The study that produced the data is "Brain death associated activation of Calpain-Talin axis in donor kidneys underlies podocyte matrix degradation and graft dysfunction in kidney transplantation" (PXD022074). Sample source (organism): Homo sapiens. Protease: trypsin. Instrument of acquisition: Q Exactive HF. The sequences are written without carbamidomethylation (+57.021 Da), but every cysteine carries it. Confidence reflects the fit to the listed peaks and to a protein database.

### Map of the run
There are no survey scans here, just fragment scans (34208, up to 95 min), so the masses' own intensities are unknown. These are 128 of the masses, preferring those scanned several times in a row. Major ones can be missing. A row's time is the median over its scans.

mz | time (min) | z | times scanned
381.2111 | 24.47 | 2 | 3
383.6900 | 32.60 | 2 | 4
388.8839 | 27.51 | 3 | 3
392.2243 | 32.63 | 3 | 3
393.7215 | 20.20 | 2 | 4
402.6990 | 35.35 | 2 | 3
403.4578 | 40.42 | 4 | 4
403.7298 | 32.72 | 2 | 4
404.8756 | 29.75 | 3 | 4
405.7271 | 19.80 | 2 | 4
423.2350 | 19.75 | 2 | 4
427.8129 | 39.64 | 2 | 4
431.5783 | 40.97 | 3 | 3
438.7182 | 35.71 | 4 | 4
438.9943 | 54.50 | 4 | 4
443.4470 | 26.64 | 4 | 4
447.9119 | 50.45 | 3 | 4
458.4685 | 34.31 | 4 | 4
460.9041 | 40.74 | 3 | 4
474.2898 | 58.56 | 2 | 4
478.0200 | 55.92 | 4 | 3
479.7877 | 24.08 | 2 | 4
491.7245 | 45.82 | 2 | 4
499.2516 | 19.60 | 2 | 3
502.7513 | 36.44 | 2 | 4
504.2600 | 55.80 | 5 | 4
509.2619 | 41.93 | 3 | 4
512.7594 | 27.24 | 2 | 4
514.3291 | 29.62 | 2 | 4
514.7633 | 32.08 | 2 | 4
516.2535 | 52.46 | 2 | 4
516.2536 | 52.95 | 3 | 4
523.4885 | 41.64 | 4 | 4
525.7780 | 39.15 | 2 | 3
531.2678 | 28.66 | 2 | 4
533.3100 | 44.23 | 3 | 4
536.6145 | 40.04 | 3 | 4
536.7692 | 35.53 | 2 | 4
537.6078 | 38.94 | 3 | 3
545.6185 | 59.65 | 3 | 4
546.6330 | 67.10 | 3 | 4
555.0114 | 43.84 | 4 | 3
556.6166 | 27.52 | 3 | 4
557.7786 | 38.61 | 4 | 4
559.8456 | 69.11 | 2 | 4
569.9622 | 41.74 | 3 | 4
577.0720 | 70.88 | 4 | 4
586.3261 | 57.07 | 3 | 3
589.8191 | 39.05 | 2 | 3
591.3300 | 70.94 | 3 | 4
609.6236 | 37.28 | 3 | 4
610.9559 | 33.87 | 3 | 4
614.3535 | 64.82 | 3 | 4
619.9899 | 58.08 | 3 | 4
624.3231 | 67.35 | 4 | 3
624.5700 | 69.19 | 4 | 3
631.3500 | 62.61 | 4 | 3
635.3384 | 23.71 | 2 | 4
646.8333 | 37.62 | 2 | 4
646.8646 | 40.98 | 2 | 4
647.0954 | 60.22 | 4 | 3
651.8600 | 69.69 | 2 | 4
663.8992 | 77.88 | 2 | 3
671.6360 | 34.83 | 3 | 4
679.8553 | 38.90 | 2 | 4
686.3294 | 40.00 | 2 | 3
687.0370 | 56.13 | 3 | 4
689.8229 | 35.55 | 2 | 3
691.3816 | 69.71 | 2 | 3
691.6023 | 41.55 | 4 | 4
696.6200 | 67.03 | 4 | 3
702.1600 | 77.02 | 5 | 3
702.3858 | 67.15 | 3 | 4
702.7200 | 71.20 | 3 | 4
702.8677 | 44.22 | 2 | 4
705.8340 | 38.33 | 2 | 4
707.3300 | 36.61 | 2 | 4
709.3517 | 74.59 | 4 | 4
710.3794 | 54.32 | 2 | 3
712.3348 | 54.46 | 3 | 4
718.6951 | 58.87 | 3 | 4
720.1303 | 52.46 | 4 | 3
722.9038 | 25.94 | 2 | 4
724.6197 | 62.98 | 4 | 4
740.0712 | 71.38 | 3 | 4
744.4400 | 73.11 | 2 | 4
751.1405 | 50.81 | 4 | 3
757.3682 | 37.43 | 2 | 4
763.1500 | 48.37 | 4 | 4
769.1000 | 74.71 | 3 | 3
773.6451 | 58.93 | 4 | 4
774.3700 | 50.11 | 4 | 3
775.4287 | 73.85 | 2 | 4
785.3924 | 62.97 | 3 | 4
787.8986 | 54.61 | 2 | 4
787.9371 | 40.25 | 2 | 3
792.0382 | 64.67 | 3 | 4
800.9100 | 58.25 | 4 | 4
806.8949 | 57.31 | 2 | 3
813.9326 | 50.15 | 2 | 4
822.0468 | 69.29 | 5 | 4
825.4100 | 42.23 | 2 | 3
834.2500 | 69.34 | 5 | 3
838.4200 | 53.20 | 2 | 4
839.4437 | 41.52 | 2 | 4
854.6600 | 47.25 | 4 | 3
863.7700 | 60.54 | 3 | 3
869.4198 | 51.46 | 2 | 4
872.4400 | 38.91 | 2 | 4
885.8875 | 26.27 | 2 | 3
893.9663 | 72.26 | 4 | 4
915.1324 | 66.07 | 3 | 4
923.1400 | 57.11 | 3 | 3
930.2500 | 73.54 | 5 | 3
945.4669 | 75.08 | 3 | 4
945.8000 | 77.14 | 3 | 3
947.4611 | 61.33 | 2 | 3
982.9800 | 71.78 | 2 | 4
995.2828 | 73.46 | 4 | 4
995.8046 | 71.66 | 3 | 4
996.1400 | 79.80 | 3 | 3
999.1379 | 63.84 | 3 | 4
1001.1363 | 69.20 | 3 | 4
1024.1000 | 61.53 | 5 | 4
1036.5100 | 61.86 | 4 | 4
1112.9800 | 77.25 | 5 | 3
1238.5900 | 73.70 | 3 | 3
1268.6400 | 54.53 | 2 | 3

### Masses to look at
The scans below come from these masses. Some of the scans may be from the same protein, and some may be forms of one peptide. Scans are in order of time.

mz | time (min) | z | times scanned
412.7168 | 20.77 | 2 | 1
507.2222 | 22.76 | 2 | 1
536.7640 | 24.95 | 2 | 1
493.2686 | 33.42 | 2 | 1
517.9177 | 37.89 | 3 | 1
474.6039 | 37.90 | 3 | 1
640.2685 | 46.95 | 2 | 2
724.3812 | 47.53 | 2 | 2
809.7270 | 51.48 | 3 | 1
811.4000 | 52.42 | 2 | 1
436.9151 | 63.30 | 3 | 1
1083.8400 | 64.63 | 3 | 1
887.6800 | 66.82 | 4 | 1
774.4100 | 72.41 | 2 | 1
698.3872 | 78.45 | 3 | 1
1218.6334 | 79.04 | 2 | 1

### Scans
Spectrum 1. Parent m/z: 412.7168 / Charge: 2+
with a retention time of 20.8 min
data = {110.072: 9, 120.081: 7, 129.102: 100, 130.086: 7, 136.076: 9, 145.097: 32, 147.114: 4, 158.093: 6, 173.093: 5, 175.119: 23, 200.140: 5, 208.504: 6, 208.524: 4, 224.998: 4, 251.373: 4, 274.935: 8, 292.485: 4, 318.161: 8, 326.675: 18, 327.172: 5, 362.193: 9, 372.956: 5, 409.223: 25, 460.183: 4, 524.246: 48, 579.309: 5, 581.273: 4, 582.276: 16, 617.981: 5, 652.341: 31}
Explained peaks:
120.081,imm(F)
145.097,a2
158.093,y1-NH3
173.093,b2
175.119,y1
200.140,AK internal
318.161,y5-NH3++
326.675,y5++
362.193,y6++
409.223,y3
524.246,y4
652.341,y5
Proposed peptides: {"TAKDSFR": 0.98}
Protein: C-type lectin domain family 18 member B (CLEC18B, Q6UXF7) (or a close relative)

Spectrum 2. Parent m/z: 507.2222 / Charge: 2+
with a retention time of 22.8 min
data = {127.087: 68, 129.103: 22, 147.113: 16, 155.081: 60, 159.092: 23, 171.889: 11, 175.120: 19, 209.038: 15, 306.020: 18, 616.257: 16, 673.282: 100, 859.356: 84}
Explained peaks:
127.087,a2
155.081,b2
159.092,imm(W)
175.120,y1
616.257,y5
673.282,y6
859.356,y7
Proposed peptides: {"GPWGGSHCR": 0.99}
Protein: Alanine--glyoxylate aminotransferase 2, mitochondrial (AGXT2, Q9BYV1)

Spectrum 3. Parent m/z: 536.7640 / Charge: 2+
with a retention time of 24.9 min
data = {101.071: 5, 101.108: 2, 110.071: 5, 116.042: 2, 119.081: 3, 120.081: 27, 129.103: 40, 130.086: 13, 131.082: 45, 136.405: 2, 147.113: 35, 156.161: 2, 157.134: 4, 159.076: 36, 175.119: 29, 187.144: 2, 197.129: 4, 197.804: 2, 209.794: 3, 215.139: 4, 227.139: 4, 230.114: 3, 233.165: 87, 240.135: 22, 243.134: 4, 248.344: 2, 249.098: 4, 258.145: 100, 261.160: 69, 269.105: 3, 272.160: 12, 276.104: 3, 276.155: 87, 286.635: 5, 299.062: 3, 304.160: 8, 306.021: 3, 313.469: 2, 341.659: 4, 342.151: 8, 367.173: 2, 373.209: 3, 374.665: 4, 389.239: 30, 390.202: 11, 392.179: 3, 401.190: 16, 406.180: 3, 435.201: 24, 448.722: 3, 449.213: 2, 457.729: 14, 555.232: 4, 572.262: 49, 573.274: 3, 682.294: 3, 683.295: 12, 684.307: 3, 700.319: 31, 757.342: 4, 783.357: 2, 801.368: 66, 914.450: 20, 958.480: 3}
Explained peaks:
101.071,imm(Q)
110.071,imm(H)
131.082,a2
159.076,b2
175.119,y1
272.160,b3
286.635,y4++
304.160,y2
341.659,y5-H2O++
342.151,y5-NH3++
367.173,TQH internal
373.209,b4
392.179,y6-H2O++
401.190,y6++
435.201,y3
448.722,y7-H2O++
449.213,y7-NH3++
457.729,y7++
555.232,y4-NH3
572.262,y4
683.295,y5-NH3
700.319,y5
783.357,y6-H2O
801.368,y6
914.450,y7
Proposed peptides: {"SALTQHMER": 0.99}
Protein: Alanine--glyoxylate aminotransferase 2, mitochondrial (AGXT2, Q9BYV1)

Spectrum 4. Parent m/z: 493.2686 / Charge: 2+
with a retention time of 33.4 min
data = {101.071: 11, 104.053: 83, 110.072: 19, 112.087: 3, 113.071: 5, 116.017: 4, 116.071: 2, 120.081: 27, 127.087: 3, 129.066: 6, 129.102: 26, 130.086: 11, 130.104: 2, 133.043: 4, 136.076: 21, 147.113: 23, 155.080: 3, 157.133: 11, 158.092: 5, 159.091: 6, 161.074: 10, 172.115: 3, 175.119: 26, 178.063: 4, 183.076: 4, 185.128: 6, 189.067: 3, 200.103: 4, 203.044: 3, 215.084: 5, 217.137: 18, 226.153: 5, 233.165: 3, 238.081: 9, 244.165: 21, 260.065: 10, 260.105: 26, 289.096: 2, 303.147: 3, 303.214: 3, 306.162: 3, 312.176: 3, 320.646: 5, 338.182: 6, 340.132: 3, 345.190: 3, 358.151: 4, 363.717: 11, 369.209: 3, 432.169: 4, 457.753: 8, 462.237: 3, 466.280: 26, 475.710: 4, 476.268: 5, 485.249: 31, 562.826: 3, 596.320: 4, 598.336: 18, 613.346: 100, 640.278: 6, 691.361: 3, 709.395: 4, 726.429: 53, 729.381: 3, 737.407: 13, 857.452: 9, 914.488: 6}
Explained peaks:
101.071,a2
104.053,imm(M)
112.087,imm(R-NH3)
120.081,imm(F)
129.066,b2
129.102,y1-H2O
130.086,y1-NH3
130.104,y1-H2O isotope
136.076,imm(Y)
147.113,y1
161.074,GM-CO internal
189.067,GM internal
260.105,b3
303.214,y2
363.717,y5++
457.753,y7++
466.280,y3
596.320,y4-NH3
613.346,y4
709.395,y5-NH3
726.429,y5
914.488,y7
Proposed peptides: {"AGMIFYRK": 0.99}
Protein: Serine hydroxymethyltransferase, cytosolic (SHMT1, P34896)

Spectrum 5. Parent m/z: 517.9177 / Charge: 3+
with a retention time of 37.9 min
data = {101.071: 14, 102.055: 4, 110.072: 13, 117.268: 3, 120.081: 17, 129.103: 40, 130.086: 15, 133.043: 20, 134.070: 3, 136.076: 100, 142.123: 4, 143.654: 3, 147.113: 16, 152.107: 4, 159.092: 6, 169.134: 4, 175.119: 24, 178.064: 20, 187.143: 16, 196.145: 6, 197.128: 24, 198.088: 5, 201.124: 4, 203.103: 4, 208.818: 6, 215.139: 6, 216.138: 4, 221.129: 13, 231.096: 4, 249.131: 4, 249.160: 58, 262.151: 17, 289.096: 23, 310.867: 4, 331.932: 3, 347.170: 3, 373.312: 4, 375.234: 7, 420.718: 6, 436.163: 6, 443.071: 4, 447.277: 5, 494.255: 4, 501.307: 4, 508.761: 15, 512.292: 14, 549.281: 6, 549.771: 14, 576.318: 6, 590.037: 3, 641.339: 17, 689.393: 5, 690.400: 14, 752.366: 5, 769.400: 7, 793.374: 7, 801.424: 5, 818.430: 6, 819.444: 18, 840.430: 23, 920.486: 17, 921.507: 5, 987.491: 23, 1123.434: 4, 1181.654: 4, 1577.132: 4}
Explained peaks:
101.071,imm(Q)
102.055,imm(E)
110.072,imm(H)
120.081,imm(F)
133.043,imm(C(cam))
136.076,imm(Y)
175.119,y1
201.124,IS internal
249.160,a2
262.151,y2
289.096,CQ internal
347.170,QFA internal
375.234,y3
420.718,y7++
436.163,CQF internal
494.255,y8++
512.292,y4
549.281,y9-H2O++
549.771,y9-NH3++
641.339,y5
752.366,y6-NH3
769.400,y6
840.430,y7
987.491,y8
Proposed peptides: {"YICQFAQEHISR": 0.99}
Protein: C-type lectin domain family 18 member B (CLEC18B, Q6UXF7) (or a close relative)

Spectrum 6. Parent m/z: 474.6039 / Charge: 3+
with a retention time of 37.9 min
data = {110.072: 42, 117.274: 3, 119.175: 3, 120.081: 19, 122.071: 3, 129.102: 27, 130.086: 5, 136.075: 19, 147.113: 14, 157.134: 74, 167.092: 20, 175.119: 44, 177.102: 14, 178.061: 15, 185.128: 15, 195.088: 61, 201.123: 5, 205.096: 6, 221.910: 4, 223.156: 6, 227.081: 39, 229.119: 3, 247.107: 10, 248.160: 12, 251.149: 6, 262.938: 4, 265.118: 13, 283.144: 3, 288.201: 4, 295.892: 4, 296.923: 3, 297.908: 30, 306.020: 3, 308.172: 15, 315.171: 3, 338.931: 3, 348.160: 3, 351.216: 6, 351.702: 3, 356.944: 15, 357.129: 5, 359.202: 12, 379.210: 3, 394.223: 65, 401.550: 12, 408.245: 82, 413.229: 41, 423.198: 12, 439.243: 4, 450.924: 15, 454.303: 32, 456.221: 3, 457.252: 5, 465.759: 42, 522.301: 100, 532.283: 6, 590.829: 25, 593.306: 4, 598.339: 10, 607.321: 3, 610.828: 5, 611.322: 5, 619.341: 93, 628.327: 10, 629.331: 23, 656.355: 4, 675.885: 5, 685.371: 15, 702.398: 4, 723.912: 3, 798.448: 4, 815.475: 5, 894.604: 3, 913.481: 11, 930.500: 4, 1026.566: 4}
Explained peaks:
110.072,imm(H)
157.134,a2
167.092,GH-CO internal
175.119,y1
185.128,b2
195.088,GH internal
201.123,LS internal
223.156,HL-CO internal
229.119,LD internal
251.149,HL internal
288.201,y2
308.172,LGH internal
351.216,a4
351.702,y6++
379.210,b4
394.223,y10+++
408.245,y7++
413.229,y11+++
423.198,GHLD internal
450.924,y12+++
457.252,y8-NH3++
465.759,y8++
522.301,y9++
590.829,y10++
598.339,y5-NH3
607.321,b6
610.828,y11-NH3++
619.341,y11++
675.885,y12++
685.371,y6-NH3
702.398,y6
798.448,y7-NH3
815.475,y7
913.481,y8-NH3
930.500,y8
1026.566,y9-NH3
Proposed peptides: {"ALGHLDLSGNRLR": 0.99}
Protein: Leucine-rich alpha-2-glycoprotein (LRG1, P02750)

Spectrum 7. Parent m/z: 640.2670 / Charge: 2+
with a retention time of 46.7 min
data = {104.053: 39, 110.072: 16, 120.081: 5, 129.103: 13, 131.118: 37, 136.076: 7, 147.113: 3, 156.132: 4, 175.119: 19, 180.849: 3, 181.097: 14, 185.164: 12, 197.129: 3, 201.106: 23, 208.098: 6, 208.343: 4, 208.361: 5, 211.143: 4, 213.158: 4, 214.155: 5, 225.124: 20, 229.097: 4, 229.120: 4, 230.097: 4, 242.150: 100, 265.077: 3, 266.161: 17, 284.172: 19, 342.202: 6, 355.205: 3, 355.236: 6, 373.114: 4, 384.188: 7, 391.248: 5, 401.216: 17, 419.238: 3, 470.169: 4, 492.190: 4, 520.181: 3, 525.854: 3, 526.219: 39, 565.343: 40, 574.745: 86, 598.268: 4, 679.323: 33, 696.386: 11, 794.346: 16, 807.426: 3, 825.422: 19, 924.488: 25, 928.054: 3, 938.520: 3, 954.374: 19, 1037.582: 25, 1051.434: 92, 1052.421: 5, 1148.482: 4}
Explained peaks:
104.053,imm(M)
120.081,imm(F)
175.119,y1
201.106,a2
229.097,b2
373.114,PCD internal
384.188,y3-NH3
401.216,y3
470.169,PPCD internal
526.219,y8++
574.745,y9++
679.323,y5
794.346,y6
954.374,y7
1051.434,y8
1148.482,y9
Proposed peptides: {"MPPCDFMPER": 0.99}
Protein: Alanine--glyoxylate aminotransferase 2, mitochondrial (AGXT2, Q9BYV1)

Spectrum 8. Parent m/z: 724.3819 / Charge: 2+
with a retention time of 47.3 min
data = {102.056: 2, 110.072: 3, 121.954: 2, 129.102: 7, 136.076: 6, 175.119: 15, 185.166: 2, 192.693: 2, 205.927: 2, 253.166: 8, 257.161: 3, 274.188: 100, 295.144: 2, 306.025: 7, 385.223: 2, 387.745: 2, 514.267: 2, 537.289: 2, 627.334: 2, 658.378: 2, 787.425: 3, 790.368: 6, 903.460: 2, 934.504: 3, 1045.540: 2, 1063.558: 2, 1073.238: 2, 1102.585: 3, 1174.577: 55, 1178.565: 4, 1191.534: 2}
Explained peaks:
102.056,imm(E)
175.119,y1
253.166,b2-NH3
257.161,y2-NH3
274.188,y2
385.223,b3
514.267,b4
658.378,y6
787.425,y7
790.368,b6
903.460,b7
934.504,y8
1045.540,y9-H2O
1063.558,y9
1174.577,b10
1178.565,y10
Proposed peptides: {"LRDEFEIVGDVR": 0.99}
Protein: Alanine--glyoxylate aminotransferase 2, mitochondrial (AGXT2, Q9BYV1)

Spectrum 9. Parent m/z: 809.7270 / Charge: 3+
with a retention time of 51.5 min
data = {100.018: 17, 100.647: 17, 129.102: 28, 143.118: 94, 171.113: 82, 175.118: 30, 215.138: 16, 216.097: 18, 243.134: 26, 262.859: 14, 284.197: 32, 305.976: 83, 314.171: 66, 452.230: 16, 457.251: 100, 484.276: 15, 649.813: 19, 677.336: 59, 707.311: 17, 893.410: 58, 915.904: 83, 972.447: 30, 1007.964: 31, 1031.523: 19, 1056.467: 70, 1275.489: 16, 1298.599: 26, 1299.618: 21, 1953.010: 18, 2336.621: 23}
Explained peaks:
143.118,a2
171.113,b2
175.118,y1
215.138,LE-CO internal
243.134,LE internal
284.197,b3
314.171,LEA internal
457.251,y4
484.276,b5
649.813,y11++
677.336,y6
893.410,y8
915.904,y16++
972.447,y17++
1007.964,y18++
1056.467,y9
1298.599,y11
Proposed peptides: {"AVLEALGSCLN[Deamidated]NKYSEGYPGQR": 0.95}
Protein: Serine hydroxymethyltransferase, cytosolic (SHMT1, P34896)

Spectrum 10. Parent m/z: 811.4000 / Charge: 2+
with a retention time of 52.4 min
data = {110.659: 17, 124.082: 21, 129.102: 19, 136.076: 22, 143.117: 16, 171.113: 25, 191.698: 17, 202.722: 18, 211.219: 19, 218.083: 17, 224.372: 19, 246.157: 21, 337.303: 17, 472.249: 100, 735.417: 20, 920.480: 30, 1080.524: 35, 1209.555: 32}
Explained peaks:
143.117,a2
171.113,b2
246.157,y2
472.249,y4
920.480,y8
1080.524,y9
1209.555,y10
Proposed peptides: {"AVLEECTSFIPEAR": 0.90}
Protein: UMP-CMP kinase 2, mitochondrial (CMPK2, Q5EBM0)

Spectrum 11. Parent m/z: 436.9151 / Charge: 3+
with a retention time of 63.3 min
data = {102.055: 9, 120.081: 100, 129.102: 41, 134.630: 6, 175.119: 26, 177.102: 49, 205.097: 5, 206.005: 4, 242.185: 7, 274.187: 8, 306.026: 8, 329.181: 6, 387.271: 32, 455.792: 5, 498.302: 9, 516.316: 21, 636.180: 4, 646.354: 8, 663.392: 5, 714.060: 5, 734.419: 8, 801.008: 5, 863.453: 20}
Explained peaks:
102.055,imm(E)
120.081,imm(F)
175.119,y1
177.102,a2
205.097,b2
242.185,LK internal
274.187,y2
329.181,KEA internal
387.271,y3
498.302,y4-H2O
516.316,y4
646.354,b6
734.419,y6
Proposed peptides: {"GFLKEAFELVR": 0.99}
Protein: Alanine--glyoxylate aminotransferase 2, mitochondrial (AGXT2, Q9BYV1)

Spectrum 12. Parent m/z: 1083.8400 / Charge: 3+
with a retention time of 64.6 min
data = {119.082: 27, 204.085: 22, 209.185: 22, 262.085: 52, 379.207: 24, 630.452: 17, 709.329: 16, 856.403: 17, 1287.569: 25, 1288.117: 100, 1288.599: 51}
Explained peaks:
262.085,b2
379.207,y3
709.329,y7
856.403,y8
Proposed peptides: {"TCIDALPLTMNSSEKQETVCIFGTGDFGR picked at isotope +2": 0.40, "TCIDALPLTMN[Deamidated]SSEKQETVCIFGTGDFGR picked at isotope +1": 0.15, "another sequence or form": 0.45}
Protein: Metalloreductase STEAP4 (STEAP4, Q687X5), if the peptide is right

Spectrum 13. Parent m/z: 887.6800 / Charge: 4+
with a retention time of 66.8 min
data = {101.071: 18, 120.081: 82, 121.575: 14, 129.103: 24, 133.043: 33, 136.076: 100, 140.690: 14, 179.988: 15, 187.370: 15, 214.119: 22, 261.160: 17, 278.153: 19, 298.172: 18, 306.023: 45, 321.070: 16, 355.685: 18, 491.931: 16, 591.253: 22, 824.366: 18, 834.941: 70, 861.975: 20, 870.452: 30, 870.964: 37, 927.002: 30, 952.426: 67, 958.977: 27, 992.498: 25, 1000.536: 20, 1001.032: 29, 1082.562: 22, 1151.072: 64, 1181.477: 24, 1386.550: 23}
Explained peaks:
101.071,imm(Q)
120.081,imm(F)
129.103,y1-H2O
133.043,imm(C(cam))
136.076,imm(Y)
261.160,FI internal
278.153,y2
321.070,CC internal
824.366,b7
834.941,y15++
870.452,y16++
927.002,y17++
952.426,b8
992.498,y8
1000.536,y18++
1001.032,y18++ isotope
Proposed peptides: {"[Gln->pyro-Glu]-QMPDNRVQCCLYFIAPSGHGLKPLDIEFMK": 0.90}
Protein: Septin-7 (SEPTIN7, Q16181)

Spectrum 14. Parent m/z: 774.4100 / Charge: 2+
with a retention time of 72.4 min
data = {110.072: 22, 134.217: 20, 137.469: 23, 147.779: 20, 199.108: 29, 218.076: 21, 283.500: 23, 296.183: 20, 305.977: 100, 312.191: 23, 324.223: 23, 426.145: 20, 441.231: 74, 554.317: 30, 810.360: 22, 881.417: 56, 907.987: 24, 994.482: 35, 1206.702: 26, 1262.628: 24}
Explained peaks:
199.108,b2
312.191,b3
441.231,b4
554.317,b5
810.360,y7
881.417,y8
994.482,y9
Proposed peptides: {"[Acetyl]-VGLELIASENFASR": 0.40, "another sequence or form": 0.60}
Protein: Serine hydroxymethyltransferase, cytosolic (SHMT1, P34896), if the peptide is right

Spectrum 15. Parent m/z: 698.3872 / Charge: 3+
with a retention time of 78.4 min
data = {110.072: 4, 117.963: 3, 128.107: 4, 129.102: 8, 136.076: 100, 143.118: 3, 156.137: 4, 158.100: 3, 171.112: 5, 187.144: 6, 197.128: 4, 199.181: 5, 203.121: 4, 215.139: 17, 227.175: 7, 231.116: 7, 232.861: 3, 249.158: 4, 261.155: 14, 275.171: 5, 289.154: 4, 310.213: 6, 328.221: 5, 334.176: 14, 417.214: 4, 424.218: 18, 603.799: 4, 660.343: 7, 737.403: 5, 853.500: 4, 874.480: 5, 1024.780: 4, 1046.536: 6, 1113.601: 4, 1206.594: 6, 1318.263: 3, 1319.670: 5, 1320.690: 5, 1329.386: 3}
Explained peaks:
110.072,imm(H)
129.102,y1-H2O
136.076,imm(Y)
143.118,a2
171.112,b2
187.144,LT-CO internal
197.128,LT-H2O internal
199.181,LI-CO internal
215.139,LT internal
227.175,LI internal
261.155,y3
310.213,LTL-H2O internal
328.221,LTL internal
334.176,b3
424.218,y4
603.799,y11++
660.343,y12++
874.480,y8
1206.594,y11
1319.670,y12
Proposed peptides: {"LGYLTLILCTAHTLVYGGK": 0.90}
Protein: Metalloreductase STEAP4 (STEAP4, Q687X5)

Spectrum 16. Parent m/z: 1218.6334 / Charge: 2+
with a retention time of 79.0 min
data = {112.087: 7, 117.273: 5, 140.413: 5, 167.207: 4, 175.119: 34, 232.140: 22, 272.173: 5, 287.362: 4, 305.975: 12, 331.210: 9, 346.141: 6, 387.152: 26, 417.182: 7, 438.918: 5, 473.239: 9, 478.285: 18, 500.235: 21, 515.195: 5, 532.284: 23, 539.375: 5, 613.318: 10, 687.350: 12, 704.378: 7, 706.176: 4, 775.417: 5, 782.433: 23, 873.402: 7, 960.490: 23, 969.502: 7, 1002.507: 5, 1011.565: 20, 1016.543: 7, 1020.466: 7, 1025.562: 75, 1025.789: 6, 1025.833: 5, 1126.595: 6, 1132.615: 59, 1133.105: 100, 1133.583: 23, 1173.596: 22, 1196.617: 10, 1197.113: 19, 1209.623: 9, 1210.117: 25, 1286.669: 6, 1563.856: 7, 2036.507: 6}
Explained peaks:
112.087,imm(R-NH3)
175.119,y1
387.152,b4
473.239,DILM internal
478.285,y3
500.235,b5
613.318,b6
687.350,y5-NH3
704.378,y5
775.417,y6
782.433,y13++
873.402,b8
960.490,y8-NH3
1016.543,y17-H2O++
1020.466,b9
1025.562,y17++
1132.615,y19++
1173.596,y10-NH3
1209.623,precursor-H2O++
1210.117,precursor-NH3++
1286.669,y11-NH3
1563.856,y13
Proposed peptides: {"GDVDILMEFLLNVTTAPEFRR": 0.99}
Protein: Cytochrome b-c1 complex subunit 2, mitochondrial (UQCRC2, P22695)

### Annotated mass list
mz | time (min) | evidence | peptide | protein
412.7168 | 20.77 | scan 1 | TAKDSFR | CLEC18B (or a close relative)
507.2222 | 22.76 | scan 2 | GPWGGSHCR | AGXT2
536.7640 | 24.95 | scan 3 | SALTQHMER | AGXT2
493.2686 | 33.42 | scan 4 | AGMIFYRK | SHMT1
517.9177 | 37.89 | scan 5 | YICQFAQEHISR | CLEC18B (or a close relative)
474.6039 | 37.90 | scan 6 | ALGHLDLSGNRLR | LRG1
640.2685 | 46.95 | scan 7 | MPPCDFMPER | AGXT2
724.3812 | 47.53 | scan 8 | LRDEFEIVGDVR | AGXT2
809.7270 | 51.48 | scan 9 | AVLEALGSCLN[Deamidated]NKYSEGYPGQR | SHMT1
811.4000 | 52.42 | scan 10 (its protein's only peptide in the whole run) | AVLEECTSFIPEAR | CMPK2 (rests on one peptide)
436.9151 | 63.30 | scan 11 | GFLKEAFELVR | AGXT2
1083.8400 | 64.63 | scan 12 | TCIDALPLTMNSSEKQETVCIFGTGDFGR picked at isotope +2 (only a guess) | STEAP4, if the peptide is right
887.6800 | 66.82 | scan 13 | [Gln->pyro-Glu]-QMPDNRVQCCLYFIAPSGHGLKPLDIEFMK | SEPTIN7
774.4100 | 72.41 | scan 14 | [Acetyl]-VGLELIASENFASR (only a guess) | SHMT1, if the peptide is right
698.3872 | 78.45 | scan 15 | LGYLTLILCTAHTLVYGGK | STEAP4
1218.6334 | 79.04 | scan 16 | GDVDILMEFLLNVTTAPEFRR | UQCRC2

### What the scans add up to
- Scans 1 and 5: 2 peptides of C-type lectin domain family 18 member B (CLEC18B, Q6UXF7). These scans cover residues 377-383 and 439-450 of its 455 residues. Each could also come from a close relative.
- Scans 2, 3, 7, 8 and 11: 5 peptides of Alanine--glyoxylate aminotransferase 2, mitochondrial (AGXT2, Q9BYV1). These scans cover residues 48-57, 234-242, 301-311, 421-432 and 503-511 of its 514 residues.
- Scans 4 and 9: 2 peptides of Serine hydroxymethyltransferase, cytosolic (SHMT1, P34896). These scans cover residues 60-81 and 264-271 of its 483 residues. Scan 14 may belong here too.